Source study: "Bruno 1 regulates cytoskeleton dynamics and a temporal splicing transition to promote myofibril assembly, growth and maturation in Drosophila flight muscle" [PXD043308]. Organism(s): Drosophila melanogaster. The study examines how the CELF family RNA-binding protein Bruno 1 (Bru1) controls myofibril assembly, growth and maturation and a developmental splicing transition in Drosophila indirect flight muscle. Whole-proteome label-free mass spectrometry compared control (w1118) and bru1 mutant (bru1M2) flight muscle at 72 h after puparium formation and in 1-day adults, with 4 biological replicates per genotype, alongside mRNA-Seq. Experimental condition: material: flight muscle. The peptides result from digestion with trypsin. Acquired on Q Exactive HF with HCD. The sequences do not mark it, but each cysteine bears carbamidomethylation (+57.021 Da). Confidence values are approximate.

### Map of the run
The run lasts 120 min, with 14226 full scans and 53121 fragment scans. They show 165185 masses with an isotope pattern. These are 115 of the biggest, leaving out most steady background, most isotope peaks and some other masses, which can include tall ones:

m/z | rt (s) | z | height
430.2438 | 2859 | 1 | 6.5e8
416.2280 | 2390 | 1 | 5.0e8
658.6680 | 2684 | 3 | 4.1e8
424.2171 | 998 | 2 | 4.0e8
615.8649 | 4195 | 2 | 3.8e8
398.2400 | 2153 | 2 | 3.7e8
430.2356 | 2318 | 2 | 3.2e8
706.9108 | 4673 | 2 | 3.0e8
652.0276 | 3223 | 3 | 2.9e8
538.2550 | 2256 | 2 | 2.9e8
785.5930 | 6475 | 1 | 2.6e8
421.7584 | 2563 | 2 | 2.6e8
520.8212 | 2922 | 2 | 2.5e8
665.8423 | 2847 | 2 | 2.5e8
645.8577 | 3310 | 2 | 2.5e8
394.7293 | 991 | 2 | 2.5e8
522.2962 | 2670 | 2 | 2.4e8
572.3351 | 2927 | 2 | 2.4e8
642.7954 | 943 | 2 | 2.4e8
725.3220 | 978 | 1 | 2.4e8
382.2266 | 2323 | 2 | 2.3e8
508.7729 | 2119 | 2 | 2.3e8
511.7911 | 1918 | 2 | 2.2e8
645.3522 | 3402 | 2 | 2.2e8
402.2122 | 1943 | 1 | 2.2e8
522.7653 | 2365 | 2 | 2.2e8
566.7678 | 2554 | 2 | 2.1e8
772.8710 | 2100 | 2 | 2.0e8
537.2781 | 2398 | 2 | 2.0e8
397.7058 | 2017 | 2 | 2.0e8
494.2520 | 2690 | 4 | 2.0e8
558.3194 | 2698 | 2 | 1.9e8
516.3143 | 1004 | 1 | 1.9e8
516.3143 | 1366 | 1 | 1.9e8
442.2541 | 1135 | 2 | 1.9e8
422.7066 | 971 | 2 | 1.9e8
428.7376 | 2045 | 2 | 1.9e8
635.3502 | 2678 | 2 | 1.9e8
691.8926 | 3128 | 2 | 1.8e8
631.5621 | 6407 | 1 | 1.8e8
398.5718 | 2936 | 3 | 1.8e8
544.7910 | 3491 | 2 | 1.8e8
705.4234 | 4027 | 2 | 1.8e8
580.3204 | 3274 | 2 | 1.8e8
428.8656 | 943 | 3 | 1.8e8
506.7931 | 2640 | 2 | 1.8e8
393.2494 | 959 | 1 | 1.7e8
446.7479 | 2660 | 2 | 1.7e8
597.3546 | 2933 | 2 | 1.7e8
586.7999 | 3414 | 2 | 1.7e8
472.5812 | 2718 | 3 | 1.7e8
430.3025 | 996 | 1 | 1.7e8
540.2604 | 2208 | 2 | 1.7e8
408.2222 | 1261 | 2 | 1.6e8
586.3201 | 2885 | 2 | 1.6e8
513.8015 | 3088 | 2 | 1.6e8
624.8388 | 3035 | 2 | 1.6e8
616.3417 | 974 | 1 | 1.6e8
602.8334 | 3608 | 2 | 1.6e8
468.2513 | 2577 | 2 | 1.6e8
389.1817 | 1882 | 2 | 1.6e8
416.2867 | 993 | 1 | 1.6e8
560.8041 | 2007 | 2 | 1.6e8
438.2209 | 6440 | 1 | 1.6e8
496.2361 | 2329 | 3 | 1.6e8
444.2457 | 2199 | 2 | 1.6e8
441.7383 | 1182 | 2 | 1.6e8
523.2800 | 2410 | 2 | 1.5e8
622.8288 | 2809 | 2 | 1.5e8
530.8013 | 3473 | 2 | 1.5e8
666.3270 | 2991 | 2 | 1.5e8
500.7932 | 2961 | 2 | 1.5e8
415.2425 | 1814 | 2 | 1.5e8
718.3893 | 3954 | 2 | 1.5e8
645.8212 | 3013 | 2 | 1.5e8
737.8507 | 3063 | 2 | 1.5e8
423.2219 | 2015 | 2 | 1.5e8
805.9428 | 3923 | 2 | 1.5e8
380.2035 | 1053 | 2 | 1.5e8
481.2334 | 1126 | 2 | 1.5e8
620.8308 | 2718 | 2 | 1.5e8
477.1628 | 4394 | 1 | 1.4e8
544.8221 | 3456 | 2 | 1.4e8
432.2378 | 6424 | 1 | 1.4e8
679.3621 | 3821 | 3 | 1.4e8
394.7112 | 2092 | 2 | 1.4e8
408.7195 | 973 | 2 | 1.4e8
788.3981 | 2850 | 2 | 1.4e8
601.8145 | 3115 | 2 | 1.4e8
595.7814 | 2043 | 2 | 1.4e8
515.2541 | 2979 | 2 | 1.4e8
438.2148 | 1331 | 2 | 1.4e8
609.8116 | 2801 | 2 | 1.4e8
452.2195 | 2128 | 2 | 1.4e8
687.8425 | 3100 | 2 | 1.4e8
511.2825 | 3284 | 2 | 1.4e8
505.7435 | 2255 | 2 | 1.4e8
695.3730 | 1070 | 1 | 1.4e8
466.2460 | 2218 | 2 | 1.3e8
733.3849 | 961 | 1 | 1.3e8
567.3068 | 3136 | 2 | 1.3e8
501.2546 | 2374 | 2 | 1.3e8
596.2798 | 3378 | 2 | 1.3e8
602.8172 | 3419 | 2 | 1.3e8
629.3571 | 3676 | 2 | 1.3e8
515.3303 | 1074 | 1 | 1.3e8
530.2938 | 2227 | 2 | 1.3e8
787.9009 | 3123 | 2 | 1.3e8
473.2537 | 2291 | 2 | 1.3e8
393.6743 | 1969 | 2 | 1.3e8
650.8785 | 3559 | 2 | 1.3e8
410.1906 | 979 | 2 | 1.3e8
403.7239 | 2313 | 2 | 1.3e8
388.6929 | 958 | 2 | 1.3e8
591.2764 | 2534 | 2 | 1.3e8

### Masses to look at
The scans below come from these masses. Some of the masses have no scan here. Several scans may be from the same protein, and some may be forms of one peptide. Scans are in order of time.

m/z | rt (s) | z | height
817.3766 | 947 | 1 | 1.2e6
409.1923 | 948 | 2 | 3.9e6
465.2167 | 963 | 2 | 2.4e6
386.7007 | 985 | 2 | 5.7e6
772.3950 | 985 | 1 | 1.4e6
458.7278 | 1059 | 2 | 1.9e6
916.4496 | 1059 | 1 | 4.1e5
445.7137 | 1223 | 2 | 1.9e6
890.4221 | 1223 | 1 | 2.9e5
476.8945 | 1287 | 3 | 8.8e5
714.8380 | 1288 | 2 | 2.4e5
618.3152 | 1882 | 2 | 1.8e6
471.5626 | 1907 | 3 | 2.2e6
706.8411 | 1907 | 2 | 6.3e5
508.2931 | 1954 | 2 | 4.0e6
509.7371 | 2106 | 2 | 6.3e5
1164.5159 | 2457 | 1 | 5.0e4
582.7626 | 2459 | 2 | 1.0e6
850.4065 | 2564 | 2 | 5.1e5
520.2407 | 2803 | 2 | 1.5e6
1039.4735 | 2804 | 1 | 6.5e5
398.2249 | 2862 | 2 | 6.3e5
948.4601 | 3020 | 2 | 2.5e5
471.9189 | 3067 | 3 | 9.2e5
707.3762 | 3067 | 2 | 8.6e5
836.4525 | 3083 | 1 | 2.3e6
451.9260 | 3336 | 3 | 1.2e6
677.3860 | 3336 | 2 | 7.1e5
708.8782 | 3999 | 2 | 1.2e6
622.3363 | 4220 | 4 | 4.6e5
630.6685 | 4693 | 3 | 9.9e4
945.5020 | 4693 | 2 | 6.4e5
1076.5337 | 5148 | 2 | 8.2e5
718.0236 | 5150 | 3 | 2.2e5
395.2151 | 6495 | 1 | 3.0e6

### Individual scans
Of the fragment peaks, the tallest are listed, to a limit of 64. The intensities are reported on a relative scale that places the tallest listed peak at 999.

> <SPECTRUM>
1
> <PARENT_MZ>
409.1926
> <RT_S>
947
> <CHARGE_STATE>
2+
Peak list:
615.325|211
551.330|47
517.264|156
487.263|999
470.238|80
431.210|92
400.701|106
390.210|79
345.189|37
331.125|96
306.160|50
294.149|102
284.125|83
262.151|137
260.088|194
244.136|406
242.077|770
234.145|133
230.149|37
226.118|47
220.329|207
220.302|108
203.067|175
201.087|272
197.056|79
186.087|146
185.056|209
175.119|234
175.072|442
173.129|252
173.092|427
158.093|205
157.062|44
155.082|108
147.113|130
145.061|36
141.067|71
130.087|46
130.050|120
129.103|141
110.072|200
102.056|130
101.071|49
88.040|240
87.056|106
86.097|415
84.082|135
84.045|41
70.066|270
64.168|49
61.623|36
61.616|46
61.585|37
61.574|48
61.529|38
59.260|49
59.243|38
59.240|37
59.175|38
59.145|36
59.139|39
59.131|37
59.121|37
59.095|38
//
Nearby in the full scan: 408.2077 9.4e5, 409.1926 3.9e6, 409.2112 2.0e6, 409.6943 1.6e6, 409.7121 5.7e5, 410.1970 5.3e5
Best hit: DSGAPQSR
Reliability: very high
Explained peaks: 70.066 (immonium P), 84.045 (immonium Q-NH3), 88.040 (a1), 101.071 (immonium Q), 145.061 (internal-SG), 158.093 (y1-NH3), 175.072 (a2), 175.119 (y1), 185.056 (b2-H2O), 203.067 (b2), 226.118 (internal-PQ), 242.077 (b3-H2O), 244.136 (y4++), 260.088 (b3), 262.151 (y2), 331.125 (b4), 390.210 (y3), 470.238 (y4-NH3), 487.263 (y4), 615.325 (y6)

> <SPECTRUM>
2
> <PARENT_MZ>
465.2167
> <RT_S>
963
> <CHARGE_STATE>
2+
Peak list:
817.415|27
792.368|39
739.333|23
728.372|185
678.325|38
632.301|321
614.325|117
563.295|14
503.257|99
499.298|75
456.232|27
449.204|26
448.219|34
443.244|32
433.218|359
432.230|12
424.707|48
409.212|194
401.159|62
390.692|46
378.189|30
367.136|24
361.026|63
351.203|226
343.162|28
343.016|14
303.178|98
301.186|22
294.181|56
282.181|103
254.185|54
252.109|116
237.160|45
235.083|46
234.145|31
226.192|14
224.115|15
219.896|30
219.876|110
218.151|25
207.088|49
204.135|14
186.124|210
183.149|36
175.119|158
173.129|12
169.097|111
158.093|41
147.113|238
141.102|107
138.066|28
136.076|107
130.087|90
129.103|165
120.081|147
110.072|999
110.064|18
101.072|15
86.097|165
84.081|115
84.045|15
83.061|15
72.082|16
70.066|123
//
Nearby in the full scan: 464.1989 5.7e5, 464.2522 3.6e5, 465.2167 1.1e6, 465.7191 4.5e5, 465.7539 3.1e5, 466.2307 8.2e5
Best hit: HNDM(+15.99)QIR
Reliability: very high
Explained peaks: 84.045 (immonium Q-NH3), 86.097 (immonium L/I), 101.072 (immonium Q), 110.072 (immonium H), 158.093 (y1-NH3), 175.119 (y1), 224.115 (a2), 235.083 (b2-NH3), 252.109 (b2), 367.136 (b3), 433.218 (p-CH4SO++), 499.298 (y4-CH4SO), 563.295 (y4), 614.325 (y5-CH4SO), 678.325 (y5), 728.372 (y6-CH4SO), 792.368 (y6)

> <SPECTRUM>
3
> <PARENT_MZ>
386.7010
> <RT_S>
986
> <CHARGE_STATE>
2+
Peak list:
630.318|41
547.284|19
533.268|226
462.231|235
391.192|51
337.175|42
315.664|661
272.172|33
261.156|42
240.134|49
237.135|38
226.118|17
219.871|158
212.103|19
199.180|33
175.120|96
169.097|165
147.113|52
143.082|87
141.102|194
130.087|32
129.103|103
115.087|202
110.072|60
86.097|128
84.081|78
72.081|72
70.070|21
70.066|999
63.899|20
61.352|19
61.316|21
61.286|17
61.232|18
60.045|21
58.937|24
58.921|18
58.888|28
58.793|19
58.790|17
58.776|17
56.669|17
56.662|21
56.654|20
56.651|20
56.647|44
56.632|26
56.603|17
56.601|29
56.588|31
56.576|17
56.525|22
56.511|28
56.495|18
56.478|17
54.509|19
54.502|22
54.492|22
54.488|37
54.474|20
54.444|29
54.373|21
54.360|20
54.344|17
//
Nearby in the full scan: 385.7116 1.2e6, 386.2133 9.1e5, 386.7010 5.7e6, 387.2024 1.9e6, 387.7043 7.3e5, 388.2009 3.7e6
Best hit: AAPAASER
Reliability: very high
Explained peaks: 60.045 (immonium S), 70.066 (immonium P), 115.087 (a2), 141.102 (internal-AP-CO), 143.082 (b2), 169.097 (internal-AP), 175.120 (y1), 240.134 (b3), 315.664 (y6++), 391.192 (y3), 462.231 (y4), 533.268 (y5), 630.318 (y6)

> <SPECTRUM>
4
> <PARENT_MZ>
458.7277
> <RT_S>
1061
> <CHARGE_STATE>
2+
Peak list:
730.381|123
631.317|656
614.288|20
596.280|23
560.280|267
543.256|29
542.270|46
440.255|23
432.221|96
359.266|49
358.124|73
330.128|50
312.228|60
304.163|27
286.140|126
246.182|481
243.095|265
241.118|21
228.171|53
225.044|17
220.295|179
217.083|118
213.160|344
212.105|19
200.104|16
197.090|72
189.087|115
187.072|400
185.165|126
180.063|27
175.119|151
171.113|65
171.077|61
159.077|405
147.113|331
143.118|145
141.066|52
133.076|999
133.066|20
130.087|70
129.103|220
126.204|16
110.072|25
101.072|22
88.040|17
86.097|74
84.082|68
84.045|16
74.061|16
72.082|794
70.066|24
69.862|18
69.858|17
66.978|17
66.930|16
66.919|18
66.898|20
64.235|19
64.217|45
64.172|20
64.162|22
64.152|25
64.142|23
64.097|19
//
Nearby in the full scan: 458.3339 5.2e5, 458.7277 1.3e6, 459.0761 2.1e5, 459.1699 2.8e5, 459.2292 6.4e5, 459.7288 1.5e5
Best hit: DAVAQQER
Reliability: very high
Explained peaks: 72.082 (immonium V), 84.045 (immonium E-H2O), 88.040 (a1), 101.072 (immonium Q), 143.118 (internal-AV-CO), 159.077 (a2), 171.113 (internal-AV), 175.119 (y1), 187.072 (b2), 200.104 (internal-AQ), 286.140 (b3), 304.163 (y2), 432.221 (y3), 542.270 (y4-H2O), 543.256 (y4-NH3), 560.280 (y4), 614.288 (y5-NH3), 631.317 (y5), 730.381 (y6)

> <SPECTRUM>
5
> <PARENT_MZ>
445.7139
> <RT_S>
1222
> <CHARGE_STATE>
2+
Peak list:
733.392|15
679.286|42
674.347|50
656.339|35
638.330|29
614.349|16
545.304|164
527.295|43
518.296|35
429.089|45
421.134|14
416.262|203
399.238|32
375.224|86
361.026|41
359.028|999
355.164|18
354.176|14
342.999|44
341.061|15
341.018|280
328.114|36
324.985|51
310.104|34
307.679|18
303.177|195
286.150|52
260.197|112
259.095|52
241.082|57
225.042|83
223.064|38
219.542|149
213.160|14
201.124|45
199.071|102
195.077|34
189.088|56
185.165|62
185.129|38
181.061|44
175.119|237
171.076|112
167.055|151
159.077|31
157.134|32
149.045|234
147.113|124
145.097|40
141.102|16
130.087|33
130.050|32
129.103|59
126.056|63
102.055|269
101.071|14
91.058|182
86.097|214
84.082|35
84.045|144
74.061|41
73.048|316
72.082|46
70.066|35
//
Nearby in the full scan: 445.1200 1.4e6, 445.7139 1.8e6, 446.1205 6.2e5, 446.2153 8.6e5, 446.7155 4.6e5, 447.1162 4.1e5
Best hit: ESEELQR
Reliability: very high
Explained peaks: 84.045 (immonium E-H2O), 86.097 (immonium L/I), 101.071 (immonium Q), 102.055 (a1), 175.119 (y1), 189.088 (a2), 199.071 (b2-H2O), 286.150 (y2-NH3), 303.177 (y2), 328.114 (b3-H2O), 399.238 (y3-NH3), 416.262 (y3), 527.295 (y4-H2O), 545.304 (y4), 656.339 (y5-H2O), 674.347 (y5)

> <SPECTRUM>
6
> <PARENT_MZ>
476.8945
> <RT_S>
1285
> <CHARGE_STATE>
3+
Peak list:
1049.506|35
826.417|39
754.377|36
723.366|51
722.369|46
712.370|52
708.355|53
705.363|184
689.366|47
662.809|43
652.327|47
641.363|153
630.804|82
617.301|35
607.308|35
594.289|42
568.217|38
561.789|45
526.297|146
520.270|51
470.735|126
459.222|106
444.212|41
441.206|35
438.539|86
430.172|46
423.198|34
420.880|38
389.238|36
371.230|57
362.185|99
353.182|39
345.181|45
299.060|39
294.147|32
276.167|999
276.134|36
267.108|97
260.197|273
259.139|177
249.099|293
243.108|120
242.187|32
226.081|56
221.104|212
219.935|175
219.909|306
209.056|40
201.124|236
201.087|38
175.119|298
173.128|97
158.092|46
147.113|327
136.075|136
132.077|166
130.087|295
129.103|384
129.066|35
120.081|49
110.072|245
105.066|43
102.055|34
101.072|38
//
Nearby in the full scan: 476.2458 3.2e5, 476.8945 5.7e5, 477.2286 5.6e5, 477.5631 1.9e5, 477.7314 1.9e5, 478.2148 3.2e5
Best hit: NQM(+15.99)VNHYHEIK
Reliability: very high
Explained peaks: 101.072 (immonium Q), 102.055 (immonium E), 110.072 (immonium H), 129.103 (y1-H2O), 130.087 (y1-NH3), 136.075 (immonium Y), 147.113 (y1), 226.081 (b2-NH3), 242.187 (y2-H2O), 243.108 (b2), 260.197 (y2), 345.181 (y5++), 371.230 (y3-H2O), 389.238 (y3), 430.172 (internal-YHE), 470.735 (y7++), 520.270 (y8++), 526.297 (y4), 689.366 (y5), 826.417 (y6)

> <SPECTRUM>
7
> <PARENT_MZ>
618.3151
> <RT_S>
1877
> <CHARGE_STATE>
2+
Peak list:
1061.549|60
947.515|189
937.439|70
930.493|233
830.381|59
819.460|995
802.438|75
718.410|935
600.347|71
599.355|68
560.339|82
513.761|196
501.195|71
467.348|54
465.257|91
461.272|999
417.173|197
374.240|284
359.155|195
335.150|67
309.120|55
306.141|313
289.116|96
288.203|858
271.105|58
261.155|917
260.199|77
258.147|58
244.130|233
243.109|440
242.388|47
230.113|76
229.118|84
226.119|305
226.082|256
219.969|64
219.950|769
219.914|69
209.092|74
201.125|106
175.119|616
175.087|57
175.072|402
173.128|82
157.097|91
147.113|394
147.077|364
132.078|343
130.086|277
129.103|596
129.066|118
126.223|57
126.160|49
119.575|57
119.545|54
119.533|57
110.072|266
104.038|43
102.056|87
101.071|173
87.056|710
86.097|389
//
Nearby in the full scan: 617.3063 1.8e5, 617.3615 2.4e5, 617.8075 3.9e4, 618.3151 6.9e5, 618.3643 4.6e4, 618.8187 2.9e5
Best hit: SSNQTTGVSINK
Reliability: very high
Explained peaks: 86.097 (immonium L/I), 87.056 (immonium N), 101.071 (immonium Q), 129.103 (y1-H2O), 130.086 (y1-NH3), 147.077 (a2), 147.113 (y1), 157.097 (internal-GV), 173.128 (internal-SI-CO), 175.072 (b2), 201.125 (internal-SI), 230.113 (internal-QT), 243.109 (internal-NQ), 244.130 (y2-NH3), 258.147 (internal-TGV), 261.155 (y2), 271.105 (b3-H2O), 289.116 (b3), 374.240 (y3), 417.173 (b4), 461.272 (y4), 465.257 (y9-H2O++), 501.195 (b5-NH3), 560.339 (y5), 599.355 (y6-H2O), 718.410 (y7), 802.438 (y8-NH3), 819.460 (y8), 930.493 (y9-NH3), 947.515 (y9), 1061.549 (y10)

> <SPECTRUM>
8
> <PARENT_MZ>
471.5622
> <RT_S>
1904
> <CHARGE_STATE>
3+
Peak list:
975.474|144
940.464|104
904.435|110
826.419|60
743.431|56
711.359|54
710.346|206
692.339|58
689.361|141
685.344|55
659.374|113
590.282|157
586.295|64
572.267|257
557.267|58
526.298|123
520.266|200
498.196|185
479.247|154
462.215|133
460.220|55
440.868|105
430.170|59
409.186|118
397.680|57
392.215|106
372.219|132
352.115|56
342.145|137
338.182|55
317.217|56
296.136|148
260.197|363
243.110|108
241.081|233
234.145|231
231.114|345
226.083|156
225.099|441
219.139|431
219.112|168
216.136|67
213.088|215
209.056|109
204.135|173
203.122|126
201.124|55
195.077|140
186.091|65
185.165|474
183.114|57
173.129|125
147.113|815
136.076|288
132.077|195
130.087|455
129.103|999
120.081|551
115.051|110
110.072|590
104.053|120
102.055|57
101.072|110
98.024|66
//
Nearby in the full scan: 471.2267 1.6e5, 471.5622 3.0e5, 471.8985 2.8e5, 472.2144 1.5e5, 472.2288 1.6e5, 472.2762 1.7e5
Relative to scan 6, this peptide measures about 16.00 Da lighter. Shared peaks include scan 6's b2, y1, y2, y4, y5, y6 and y8++.
Best hit: NQMVNHYHEIK
Reliability: very high
Explained peaks: 101.072 (immonium Q), 102.055 (immonium E), 104.053 (immonium M), 110.072 (immonium H), 129.103 (y1-H2O), 130.087 (y1-NH3), 136.076 (immonium Y), 147.113 (y1), 225.099 (b2-H2O), 226.083 (b2-NH3), 243.110 (b2), 260.197 (y2), 430.170 (internal-YHE), 520.266 (y8++), 526.298 (y4), 689.361 (y5), 826.419 (y6), 940.464 (y7)

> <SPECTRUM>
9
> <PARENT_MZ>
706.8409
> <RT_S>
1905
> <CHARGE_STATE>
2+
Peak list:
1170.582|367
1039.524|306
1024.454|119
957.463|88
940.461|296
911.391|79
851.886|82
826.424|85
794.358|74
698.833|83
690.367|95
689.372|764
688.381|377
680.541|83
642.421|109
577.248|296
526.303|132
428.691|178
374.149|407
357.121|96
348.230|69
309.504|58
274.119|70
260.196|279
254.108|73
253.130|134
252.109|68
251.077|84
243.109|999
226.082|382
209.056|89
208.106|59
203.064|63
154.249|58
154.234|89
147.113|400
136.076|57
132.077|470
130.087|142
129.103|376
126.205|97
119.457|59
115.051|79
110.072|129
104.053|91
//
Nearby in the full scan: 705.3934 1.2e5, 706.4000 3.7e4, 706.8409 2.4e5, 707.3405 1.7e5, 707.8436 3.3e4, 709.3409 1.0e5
The same neutral mass as scan 8, in a different charge state and at about the same time. Recurring here: scan 8's b2, y1, y2, y4, y5, y6 and y7.
Best hit: NQMVNHYHEIK
Reliability: very high
Explained peaks: 104.053 (immonium M), 110.072 (immonium H), 129.103 (y1-H2O), 130.087 (y1-NH3), 136.076 (immonium Y), 147.113 (y1), 226.082 (b2-NH3), 243.109 (b2), 252.109 (internal-NH), 260.196 (y2), 357.121 (b3-NH3), 374.149 (b3), 526.303 (y4), 577.248 (b9++), 689.372 (y5), 826.424 (y6), 940.461 (y7), 1024.454 (b8), 1039.524 (y8), 1170.582 (y9)

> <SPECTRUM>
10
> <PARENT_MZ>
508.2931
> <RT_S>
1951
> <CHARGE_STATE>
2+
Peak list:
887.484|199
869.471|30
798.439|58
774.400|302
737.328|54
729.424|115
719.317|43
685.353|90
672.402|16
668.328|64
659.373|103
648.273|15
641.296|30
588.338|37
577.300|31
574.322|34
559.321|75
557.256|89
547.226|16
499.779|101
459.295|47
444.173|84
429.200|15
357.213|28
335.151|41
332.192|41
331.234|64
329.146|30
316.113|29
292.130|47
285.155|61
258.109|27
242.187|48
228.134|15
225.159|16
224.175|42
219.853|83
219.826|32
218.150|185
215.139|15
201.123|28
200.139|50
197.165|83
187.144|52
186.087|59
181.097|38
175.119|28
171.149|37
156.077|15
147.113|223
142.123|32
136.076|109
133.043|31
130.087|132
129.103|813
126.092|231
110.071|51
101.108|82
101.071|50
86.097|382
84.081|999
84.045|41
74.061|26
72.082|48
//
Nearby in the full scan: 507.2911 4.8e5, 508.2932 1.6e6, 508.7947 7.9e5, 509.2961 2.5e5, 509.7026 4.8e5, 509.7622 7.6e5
Best hit: KLDAEQIAK
Reliability: very high
Explained peaks: 84.045 (immonium E-H2O), 84.081 (immonium K-NH3), 86.097 (immonium L/I), 101.071 (immonium Q), 101.108 (a1), 129.103 (y1-H2O), 130.087 (y1-NH3), 147.113 (y1), 200.139 (y2-H2O), 201.123 (y2-NH3), 218.150 (y2), 224.175 (b2-H2O), 225.159 (b2-NH3), 242.187 (b2), 316.113 (internal-DAE), 329.146 (internal-AEQ), 331.234 (y3), 357.213 (b3), 429.200 (internal-LDAE), 444.173 (internal-DAEQ), 459.295 (y4), 499.779 (p-NH3++), 588.338 (y5), 659.373 (y6), 668.328 (b6-NH3), 685.353 (b6), 774.400 (y7), 798.439 (b7), 869.471 (b8), 887.484 (y8)

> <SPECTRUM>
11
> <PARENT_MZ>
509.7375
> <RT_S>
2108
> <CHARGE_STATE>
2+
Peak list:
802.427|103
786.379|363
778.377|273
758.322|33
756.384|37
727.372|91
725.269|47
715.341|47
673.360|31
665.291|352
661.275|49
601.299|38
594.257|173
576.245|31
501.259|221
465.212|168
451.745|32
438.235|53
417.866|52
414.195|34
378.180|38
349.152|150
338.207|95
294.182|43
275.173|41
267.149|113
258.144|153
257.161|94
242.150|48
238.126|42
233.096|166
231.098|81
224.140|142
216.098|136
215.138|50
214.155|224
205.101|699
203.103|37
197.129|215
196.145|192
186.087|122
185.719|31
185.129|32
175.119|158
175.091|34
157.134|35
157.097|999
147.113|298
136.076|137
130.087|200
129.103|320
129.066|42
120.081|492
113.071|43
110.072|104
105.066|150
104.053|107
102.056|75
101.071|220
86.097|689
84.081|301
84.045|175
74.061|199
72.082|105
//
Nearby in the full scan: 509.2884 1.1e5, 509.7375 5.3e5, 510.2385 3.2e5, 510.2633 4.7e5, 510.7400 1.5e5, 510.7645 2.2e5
Best hit: TMANYYQK
Reliability: very high
Explained peaks: 74.061 (a1), 84.045 (immonium Q-NH3), 84.081 (immonium K-NH3), 101.071 (immonium Q), 104.053 (immonium M), 129.103 (y1-H2O), 130.087 (y1-NH3), 136.076 (immonium Y), 147.113 (y1), 205.101 (a2), 233.096 (b2), 257.161 (y2-H2O), 258.144 (y2-NH3), 275.173 (y2), 349.152 (internal-ANY), 438.235 (y3), 601.299 (y4), 715.341 (y5), 786.379 (y6)

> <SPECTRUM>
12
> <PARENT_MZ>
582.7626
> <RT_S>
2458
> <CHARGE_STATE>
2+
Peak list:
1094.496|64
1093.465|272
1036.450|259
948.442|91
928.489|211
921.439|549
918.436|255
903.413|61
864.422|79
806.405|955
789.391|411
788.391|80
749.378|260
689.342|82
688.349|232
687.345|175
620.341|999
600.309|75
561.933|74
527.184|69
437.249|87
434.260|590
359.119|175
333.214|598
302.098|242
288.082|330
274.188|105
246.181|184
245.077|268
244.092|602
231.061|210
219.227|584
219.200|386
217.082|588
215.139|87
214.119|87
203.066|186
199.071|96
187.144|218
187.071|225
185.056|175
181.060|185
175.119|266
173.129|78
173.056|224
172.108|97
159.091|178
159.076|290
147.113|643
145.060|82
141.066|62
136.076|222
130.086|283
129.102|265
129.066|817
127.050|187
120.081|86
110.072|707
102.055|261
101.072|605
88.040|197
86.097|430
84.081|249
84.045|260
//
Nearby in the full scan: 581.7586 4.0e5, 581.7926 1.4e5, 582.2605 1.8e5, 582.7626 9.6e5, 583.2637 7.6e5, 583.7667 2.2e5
Best hit: AGDDGEWTSVK
Reliability: very high
Explained peaks: 84.045 (immonium E-H2O), 84.081 (immonium K-NH3), 88.040 (immonium D), 101.072 (a2), 102.055 (immonium E), 129.066 (b2), 129.102 (y1-H2O), 130.086 (y1-NH3), 145.060 (internal-GD-CO), 147.113 (y1), 159.076 (internal-GE-CO), 159.091 (immonium W), 173.056 (internal-GD), 187.071 (internal-GE), 203.066 (internal-DD-CO), 231.061 (internal-DD), 244.092 (b3), 246.181 (y2), 288.082 (internal-GDD), 302.098 (internal-DGE), 333.214 (y3), 359.119 (b4), 434.260 (y4), 620.341 (y5), 749.378 (y6), 788.391 (y7-H2O), 806.405 (y7), 903.413 (y8-H2O), 921.439 (y8), 1036.450 (y9)

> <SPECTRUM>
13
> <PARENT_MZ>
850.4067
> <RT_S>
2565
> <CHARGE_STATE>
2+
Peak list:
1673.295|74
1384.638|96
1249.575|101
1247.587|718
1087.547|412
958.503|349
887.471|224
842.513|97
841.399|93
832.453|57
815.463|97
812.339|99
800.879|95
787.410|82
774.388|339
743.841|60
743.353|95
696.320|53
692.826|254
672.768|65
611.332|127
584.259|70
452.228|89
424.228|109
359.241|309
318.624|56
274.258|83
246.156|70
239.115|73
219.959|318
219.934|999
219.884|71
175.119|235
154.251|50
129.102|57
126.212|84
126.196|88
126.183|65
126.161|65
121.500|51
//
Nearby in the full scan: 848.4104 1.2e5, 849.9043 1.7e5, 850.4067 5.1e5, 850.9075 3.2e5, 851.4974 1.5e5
Best hit: VNTHCEALYHDIAR picked at isotope +1
Reliability: very high
Explained peaks: 175.119 (y1), 239.115 (internal-TH), 246.156 (y2), 359.241 (y3), 424.228 (a4), 452.228 (b4), 611.332 (y5), 692.826 (y11++), 743.353 (y12++), 774.388 (y6), 812.339 (b7), 841.399 (p-NH3++), 887.471 (y7), 958.503 (y8), 1087.547 (y9), 1247.587 (y10), 1384.638 (y11)

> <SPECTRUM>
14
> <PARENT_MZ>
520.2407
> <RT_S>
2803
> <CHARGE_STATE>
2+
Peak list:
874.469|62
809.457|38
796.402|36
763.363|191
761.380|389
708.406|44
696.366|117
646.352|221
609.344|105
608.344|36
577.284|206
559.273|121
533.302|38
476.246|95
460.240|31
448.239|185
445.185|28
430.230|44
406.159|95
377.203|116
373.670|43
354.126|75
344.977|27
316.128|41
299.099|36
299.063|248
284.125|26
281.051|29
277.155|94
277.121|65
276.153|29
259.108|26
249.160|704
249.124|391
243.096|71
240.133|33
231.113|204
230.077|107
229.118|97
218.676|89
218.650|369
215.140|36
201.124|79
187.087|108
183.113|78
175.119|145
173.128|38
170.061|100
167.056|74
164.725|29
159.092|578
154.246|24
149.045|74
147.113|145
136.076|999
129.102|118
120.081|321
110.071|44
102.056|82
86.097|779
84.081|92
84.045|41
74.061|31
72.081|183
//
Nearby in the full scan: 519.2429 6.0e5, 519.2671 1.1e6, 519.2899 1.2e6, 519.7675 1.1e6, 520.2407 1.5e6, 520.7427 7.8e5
Best hit: EFWEATEK
Reliability: very high
Explained peaks: 74.061 (immonium T), 84.045 (immonium E-H2O), 84.081 (immonium K-NH3), 102.056 (a1), 120.081 (immonium F), 129.102 (y1-H2O), 147.113 (y1), 159.092 (immonium W), 249.124 (a2), 259.108 (b2-H2O), 276.153 (y2), 277.121 (b2), 373.670 (y6-NH3++), 377.203 (y3), 430.230 (y4-H2O), 445.185 (b3-H2O), 448.239 (y4), 559.273 (y5-H2O), 577.284 (y5), 763.363 (y6)

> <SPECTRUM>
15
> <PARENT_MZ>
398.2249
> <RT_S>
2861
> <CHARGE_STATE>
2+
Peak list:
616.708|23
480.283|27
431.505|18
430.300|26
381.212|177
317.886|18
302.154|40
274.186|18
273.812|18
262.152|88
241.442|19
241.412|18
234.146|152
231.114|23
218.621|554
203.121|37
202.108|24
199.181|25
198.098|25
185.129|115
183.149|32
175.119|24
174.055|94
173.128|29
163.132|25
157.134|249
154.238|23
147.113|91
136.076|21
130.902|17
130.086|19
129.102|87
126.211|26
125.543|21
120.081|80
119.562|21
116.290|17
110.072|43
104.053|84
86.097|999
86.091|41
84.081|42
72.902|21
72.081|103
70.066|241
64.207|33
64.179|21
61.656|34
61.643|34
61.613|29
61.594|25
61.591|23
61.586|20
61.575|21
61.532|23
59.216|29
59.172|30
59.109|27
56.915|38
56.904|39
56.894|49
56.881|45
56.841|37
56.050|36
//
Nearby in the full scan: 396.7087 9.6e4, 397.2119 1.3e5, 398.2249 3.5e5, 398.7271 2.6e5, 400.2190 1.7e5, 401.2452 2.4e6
Best hit: LAMVFSK
Reliability: very high
Explained peaks: 72.081 (immonium V), 84.081 (immonium K-NH3), 86.097 (immonium L/I), 104.053 (immonium M), 120.081 (immonium F), 129.102 (y1-H2O), 130.086 (y1-NH3), 147.113 (y1), 157.134 (a2), 185.129 (b2), 203.121 (internal-MV-CO), 231.114 (internal-MV), 234.146 (y2), 302.154 (internal-AMV), 381.212 (y3), 480.283 (y4)

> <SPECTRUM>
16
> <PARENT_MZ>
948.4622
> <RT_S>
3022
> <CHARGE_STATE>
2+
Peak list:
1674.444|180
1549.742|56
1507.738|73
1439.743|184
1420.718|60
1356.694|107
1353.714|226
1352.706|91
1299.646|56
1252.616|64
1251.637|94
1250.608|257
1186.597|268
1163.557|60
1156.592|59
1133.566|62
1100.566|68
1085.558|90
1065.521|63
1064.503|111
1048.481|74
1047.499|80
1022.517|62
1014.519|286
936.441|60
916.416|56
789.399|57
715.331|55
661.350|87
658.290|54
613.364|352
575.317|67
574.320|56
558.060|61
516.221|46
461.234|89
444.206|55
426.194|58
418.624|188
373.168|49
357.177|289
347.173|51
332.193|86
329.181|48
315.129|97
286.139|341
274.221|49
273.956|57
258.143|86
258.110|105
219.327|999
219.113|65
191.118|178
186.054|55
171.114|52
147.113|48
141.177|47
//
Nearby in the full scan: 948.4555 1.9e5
Best hit: AFQEGLSVQM(+15.99)QSLNAEK
Reliability: very high
Explained peaks: 147.113 (y1), 191.118 (a2), 219.113 (b2), 258.143 (y2-H2O), 315.129 (internal-QEG), 329.181 (y3-H2O), 347.173 (b3), 444.206 (y4-NH3), 461.234 (y4), 574.320 (y5), 661.350 (y6), 715.331 (b7-H2O), 789.399 (y7), 936.441 (y8), 1064.503 (y9), 1163.557 (y10), 1250.608 (y11), 1420.718 (y13), 1549.742 (b14)
Likely interfering peptide: AVDAVSPVAAGADSAPAIGQK/2 at m/z 948.00, with 171.114 (b2), 286.139 (b3), 332.193 (y3), 357.177 (b4), 613.364 (y6), 1014.519 (y11), 1085.558 (y12), 1156.592 (y13), 1439.743 (y16)

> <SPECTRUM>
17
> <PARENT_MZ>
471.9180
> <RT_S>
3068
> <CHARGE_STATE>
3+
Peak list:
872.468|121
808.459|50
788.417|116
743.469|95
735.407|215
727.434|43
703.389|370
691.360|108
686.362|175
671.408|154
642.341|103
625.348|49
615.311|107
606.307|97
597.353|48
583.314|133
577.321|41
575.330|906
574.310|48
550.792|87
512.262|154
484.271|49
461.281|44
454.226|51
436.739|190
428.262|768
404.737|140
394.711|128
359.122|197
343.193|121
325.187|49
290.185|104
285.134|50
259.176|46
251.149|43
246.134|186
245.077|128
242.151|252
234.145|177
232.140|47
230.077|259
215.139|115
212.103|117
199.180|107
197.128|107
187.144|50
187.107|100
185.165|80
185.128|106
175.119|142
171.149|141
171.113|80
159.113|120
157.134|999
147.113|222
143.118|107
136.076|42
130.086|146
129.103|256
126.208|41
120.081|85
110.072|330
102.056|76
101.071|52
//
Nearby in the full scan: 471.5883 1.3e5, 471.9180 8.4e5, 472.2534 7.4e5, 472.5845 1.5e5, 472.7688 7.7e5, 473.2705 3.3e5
Best hit: AIEDIHGLM(+15.99)ALSK
Reliability: very high
Explained peaks: 102.056 (immonium E), 110.072 (immonium H), 129.103 (y1-H2O), 130.086 (y1-NH3), 147.113 (y1), 157.134 (a2), 185.128 (b2), 234.145 (y2), 404.737 (y8-CH4SO++), 436.739 (y8++), 484.271 (y9-H2O++), 550.792 (y10++), 583.314 (y11-CH4SO++), 606.307 (y11-H2O++), 615.311 (y11++), 671.408 (y7-CH4SO), 735.407 (y7), 872.468 (y8)

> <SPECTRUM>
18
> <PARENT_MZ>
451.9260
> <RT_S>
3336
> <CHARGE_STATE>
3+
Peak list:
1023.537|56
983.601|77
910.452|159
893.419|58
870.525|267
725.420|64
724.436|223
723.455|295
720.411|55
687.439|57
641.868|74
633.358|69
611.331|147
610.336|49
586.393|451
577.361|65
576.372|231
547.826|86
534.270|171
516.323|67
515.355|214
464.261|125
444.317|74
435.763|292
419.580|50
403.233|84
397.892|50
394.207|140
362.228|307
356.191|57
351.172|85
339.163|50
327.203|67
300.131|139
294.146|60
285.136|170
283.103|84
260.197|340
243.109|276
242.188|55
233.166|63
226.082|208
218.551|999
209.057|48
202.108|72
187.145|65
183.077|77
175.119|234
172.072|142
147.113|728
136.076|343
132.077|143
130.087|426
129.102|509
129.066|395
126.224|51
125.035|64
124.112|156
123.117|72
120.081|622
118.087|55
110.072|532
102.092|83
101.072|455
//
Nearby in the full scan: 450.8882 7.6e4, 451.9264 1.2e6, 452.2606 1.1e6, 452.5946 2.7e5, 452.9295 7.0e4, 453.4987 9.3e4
Best hit: AGNQLFHAAALLK
Reliability: very high
Explained peaks: 101.072 (a2), 110.072 (immonium H), 120.081 (immonium F), 129.066 (b2), 129.102 (y1-H2O), 130.087 (y1-NH3), 147.113 (y1), 172.072 (internal-GN), 187.145 (y3++), 226.082 (b3-NH3), 242.188 (y2-H2O), 243.109 (b3), 260.197 (y2), 285.136 (internal-FH), 300.131 (internal-GNQ), 327.203 (internal-AAAL), 356.191 (internal-NQL), 362.228 (y7++), 435.763 (y8++), 444.317 (y4), 515.355 (y5), 547.826 (y10-NH3++), 586.393 (y6), 633.358 (y12-NH3++), 641.868 (y12++), 723.455 (y7), 870.525 (y8), 893.419 (b9-NH3), 910.452 (b9), 983.601 (y9)

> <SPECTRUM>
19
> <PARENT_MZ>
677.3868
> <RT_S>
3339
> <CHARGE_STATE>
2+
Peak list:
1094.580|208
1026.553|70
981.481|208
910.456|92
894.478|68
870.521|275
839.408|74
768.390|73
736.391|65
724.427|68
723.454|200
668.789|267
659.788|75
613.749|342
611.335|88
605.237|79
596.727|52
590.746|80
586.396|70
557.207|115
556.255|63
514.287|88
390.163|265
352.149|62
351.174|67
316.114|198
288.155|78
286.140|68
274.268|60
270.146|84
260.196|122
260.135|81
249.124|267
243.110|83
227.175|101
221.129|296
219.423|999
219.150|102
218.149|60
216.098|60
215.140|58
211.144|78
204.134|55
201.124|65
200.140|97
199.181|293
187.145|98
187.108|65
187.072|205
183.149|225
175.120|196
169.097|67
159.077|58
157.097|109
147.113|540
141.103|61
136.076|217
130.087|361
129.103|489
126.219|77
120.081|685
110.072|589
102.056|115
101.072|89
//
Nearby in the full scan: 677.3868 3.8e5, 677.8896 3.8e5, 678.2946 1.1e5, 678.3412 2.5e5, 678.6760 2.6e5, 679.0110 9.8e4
Same neutral mass as scan 18, at another charge and at about the same time. Shared peaks include scan 18's b3, b9, y1, y2, y6, y7 and y8.
Best hit: AGNQLFHAAALLK
Reliability: very high
Explained peaks: 101.072 (a2), 110.072 (immonium H), 120.081 (immonium F), 129.103 (y1-H2O), 130.087 (y1-NH3), 147.113 (y1), 243.110 (b3), 260.196 (y2), 586.396 (y6), 723.454 (y7), 768.390 (b7), 839.408 (b8), 870.521 (y8), 910.456 (b9), 981.481 (b10), 1094.580 (b11)

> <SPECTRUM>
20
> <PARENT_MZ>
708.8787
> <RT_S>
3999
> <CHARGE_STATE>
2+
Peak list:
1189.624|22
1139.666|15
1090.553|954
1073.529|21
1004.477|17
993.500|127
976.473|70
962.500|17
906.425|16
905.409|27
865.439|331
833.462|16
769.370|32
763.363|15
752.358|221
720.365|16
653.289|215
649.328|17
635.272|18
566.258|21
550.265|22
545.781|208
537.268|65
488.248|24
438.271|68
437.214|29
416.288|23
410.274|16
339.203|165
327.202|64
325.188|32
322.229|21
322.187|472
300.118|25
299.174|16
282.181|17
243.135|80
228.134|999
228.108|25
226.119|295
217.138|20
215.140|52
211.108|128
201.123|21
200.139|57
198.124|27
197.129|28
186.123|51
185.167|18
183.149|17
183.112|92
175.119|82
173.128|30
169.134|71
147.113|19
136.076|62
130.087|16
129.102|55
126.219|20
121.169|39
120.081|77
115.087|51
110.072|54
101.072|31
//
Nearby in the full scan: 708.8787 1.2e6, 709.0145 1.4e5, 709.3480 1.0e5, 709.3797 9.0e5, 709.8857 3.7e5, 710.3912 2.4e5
Best hit: LNVPQLVSEDFR
Reliability: very high
Explained peaks: 101.072 (immonium Q), 120.081 (immonium F), 169.134 (internal-VP-CO), 175.119 (y1), 197.129 (internal-VP), 198.124 (internal-PQ-CO), 200.139 (a2), 211.108 (b2-NH3), 226.119 (internal-PQ), 228.134 (b2), 322.187 (y2), 325.188 (internal-VPQ), 327.202 (b3), 339.203 (internal-PQL), 437.214 (y3), 438.271 (internal-VPQL), 488.248 (y8-H2O++), 537.268 (y9-NH3++), 545.781 (y9++), 566.258 (y4), 635.272 (y5-H2O), 653.289 (y5), 752.358 (y6), 865.439 (y7), 976.473 (y8-NH3), 993.500 (y8), 1073.529 (y9-NH3), 1090.553 (y9), 1189.624 (y10)

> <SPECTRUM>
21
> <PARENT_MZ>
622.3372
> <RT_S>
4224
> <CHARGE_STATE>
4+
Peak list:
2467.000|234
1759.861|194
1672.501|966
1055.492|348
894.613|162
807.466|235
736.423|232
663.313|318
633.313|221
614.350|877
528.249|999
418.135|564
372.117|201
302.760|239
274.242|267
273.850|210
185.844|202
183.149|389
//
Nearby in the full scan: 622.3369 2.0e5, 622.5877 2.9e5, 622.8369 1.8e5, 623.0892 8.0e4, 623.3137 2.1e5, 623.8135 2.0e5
Best hit: MAAHVLLATLSIPLPSAHPEFDR
Reliability: low
Explained peaks: 528.249 (y9++), 633.313 (y11++), 663.313 (y5), 736.423 (b7), 807.466 (b8), 1055.492 (y9)

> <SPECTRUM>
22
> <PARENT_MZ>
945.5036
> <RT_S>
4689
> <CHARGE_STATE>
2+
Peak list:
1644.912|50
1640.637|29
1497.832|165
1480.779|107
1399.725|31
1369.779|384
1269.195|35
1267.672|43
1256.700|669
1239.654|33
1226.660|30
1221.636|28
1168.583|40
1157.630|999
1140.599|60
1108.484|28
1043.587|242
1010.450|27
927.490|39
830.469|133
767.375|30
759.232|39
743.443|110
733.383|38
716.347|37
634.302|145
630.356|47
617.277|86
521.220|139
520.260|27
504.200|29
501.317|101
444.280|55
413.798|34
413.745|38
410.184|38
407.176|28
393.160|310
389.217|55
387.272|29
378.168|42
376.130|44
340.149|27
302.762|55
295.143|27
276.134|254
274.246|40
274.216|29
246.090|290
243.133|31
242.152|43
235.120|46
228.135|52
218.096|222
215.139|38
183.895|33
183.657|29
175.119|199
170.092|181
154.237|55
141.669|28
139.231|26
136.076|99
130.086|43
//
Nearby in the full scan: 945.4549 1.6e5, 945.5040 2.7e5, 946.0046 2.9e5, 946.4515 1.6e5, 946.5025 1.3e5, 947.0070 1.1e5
Best hit: NMFQLVNVNSLENVIR
Reliability: very high
Explained peaks: 175.119 (y1), 215.139 (internal-LE-CO), 218.096 (a2), 242.152 (internal-QL), 243.133 (internal-LE), 246.090 (b2), 276.134 (internal-FQ), 376.130 (b3-NH3), 387.272 (y3), 389.217 (internal-FQL), 393.160 (b3), 407.176 (internal-MFQ), 501.317 (y4), 520.260 (internal-MFQL), 521.220 (b4), 617.277 (b5-NH3), 630.356 (y5), 634.302 (b5), 716.347 (b6-NH3), 743.443 (y6), 830.469 (y7), 927.490 (y8-NH3), 1043.587 (y9), 1140.599 (y10-NH3), 1157.630 (y10), 1256.700 (y11), 1369.779 (y12), 1497.832 (y13), 1644.912 (y14)

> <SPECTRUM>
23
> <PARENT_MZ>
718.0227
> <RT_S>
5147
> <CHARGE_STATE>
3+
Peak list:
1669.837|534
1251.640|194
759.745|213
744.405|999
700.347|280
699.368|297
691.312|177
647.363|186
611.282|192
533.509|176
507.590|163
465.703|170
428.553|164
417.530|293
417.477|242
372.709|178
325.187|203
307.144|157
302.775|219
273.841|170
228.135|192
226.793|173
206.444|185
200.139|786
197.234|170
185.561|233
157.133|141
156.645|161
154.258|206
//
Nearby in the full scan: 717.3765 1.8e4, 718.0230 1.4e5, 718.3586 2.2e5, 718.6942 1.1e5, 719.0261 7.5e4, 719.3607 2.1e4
Best hit: NLYNWLEVDFNPLNLCK
Reliability: high
Explained peaks: 200.139 (a2), 228.135 (b2), 307.144 (y2), 325.187 (internal-NPL), 372.709 (y6++), 647.363 (y5), 691.312 (b5), 744.405 (y6)

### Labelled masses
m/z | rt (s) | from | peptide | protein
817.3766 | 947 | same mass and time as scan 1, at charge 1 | DSGAPQSR | eIF3a
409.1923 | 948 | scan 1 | DSGAPQSR | eIF3a
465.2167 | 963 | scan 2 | HNDM(+15.99)QIR | eIF3a
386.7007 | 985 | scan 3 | AAPAASER | eIF3a
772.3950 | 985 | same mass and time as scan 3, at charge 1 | AAPAASER | eIF3a
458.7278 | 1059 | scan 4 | DAVAQQER | eIF3a
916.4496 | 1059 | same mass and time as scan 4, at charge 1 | DAVAQQER | eIF3a
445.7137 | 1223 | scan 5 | ESEELQR | eIF3a
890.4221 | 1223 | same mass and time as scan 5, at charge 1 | ESEELQR | eIF3a
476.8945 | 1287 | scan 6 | NQM(+15.99)VNHYHEIK | eIF3a
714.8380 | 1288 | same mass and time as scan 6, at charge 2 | NQM(+15.99)VNHYHEIK | eIF3a
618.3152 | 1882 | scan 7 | SSNQTTGVSINK | eIF3a
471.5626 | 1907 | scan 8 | NQMVNHYHEIK | eIF3a
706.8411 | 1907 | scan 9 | NQMVNHYHEIK | eIF3a
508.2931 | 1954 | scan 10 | KLDAEQIAK | eIF3a
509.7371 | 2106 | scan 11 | TMANYYQK | eIF3a
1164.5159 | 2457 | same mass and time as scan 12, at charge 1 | AGDDGEWTSVK | eIF3a
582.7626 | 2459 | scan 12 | AGDDGEWTSVK | eIF3a
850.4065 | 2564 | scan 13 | VNTHCEALYHDIAR picked at isotope +1 | eIF3a
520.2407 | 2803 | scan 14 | EFWEATEK | eIF3a
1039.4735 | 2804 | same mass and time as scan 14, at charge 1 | EFWEATEK | eIF3a
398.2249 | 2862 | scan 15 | LAMVFSK | eIF3a
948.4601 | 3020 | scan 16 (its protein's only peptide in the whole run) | AFQEGLSVQM(+15.99)QSLNAEK | Uncharacterized protein, isoform C (A8JQY2) (rests on one peptide)
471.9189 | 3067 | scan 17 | AIEDIHGLM(+15.99)ALSK | eIF3a
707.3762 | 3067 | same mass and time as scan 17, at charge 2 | AIEDIHGLM(+15.99)ALSK | eIF3a
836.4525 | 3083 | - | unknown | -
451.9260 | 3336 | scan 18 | AGNQLFHAAALLK | eIF3a
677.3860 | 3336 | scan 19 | AGNQLFHAAALLK | eIF3a
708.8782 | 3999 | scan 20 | LNVPQLVSEDFR | eIF3a
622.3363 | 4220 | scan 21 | MAAHVLLATLSIPLPSAHPEFDR (uncertain) | eIF3a, if the peptide is right
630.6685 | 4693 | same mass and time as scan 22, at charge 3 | NMFQLVNVNSLENVIR | eIF3a
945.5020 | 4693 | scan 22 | NMFQLVNVNSLENVIR | eIF3a
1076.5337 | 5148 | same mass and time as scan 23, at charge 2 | NLYNWLEVDFNPLNLCK | eIF3a
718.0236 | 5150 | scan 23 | NLYNWLEVDFNPLNLCK | eIF3a
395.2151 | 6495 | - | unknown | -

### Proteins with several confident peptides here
- Scans 1, 2, 3, 4, 5, 6, 7, 8, 9, 10, 11, 12, 13, 14, 15, 17, 18, 19, 20, 22 and 23: 18 peptides of Eukaryotic translation initiation factor 3 subunit A (eIF3a, Q9VN25). These scans cover residues 78-93, 170-183, 215-226, 256-268, 275-302, 381-409, 480-486, 554-564, 666-674, 676-682, 726-733, 745-752, 914-921, 984-991 and 1128-1138 of its 1140 residues. Scan 21 may belong here too.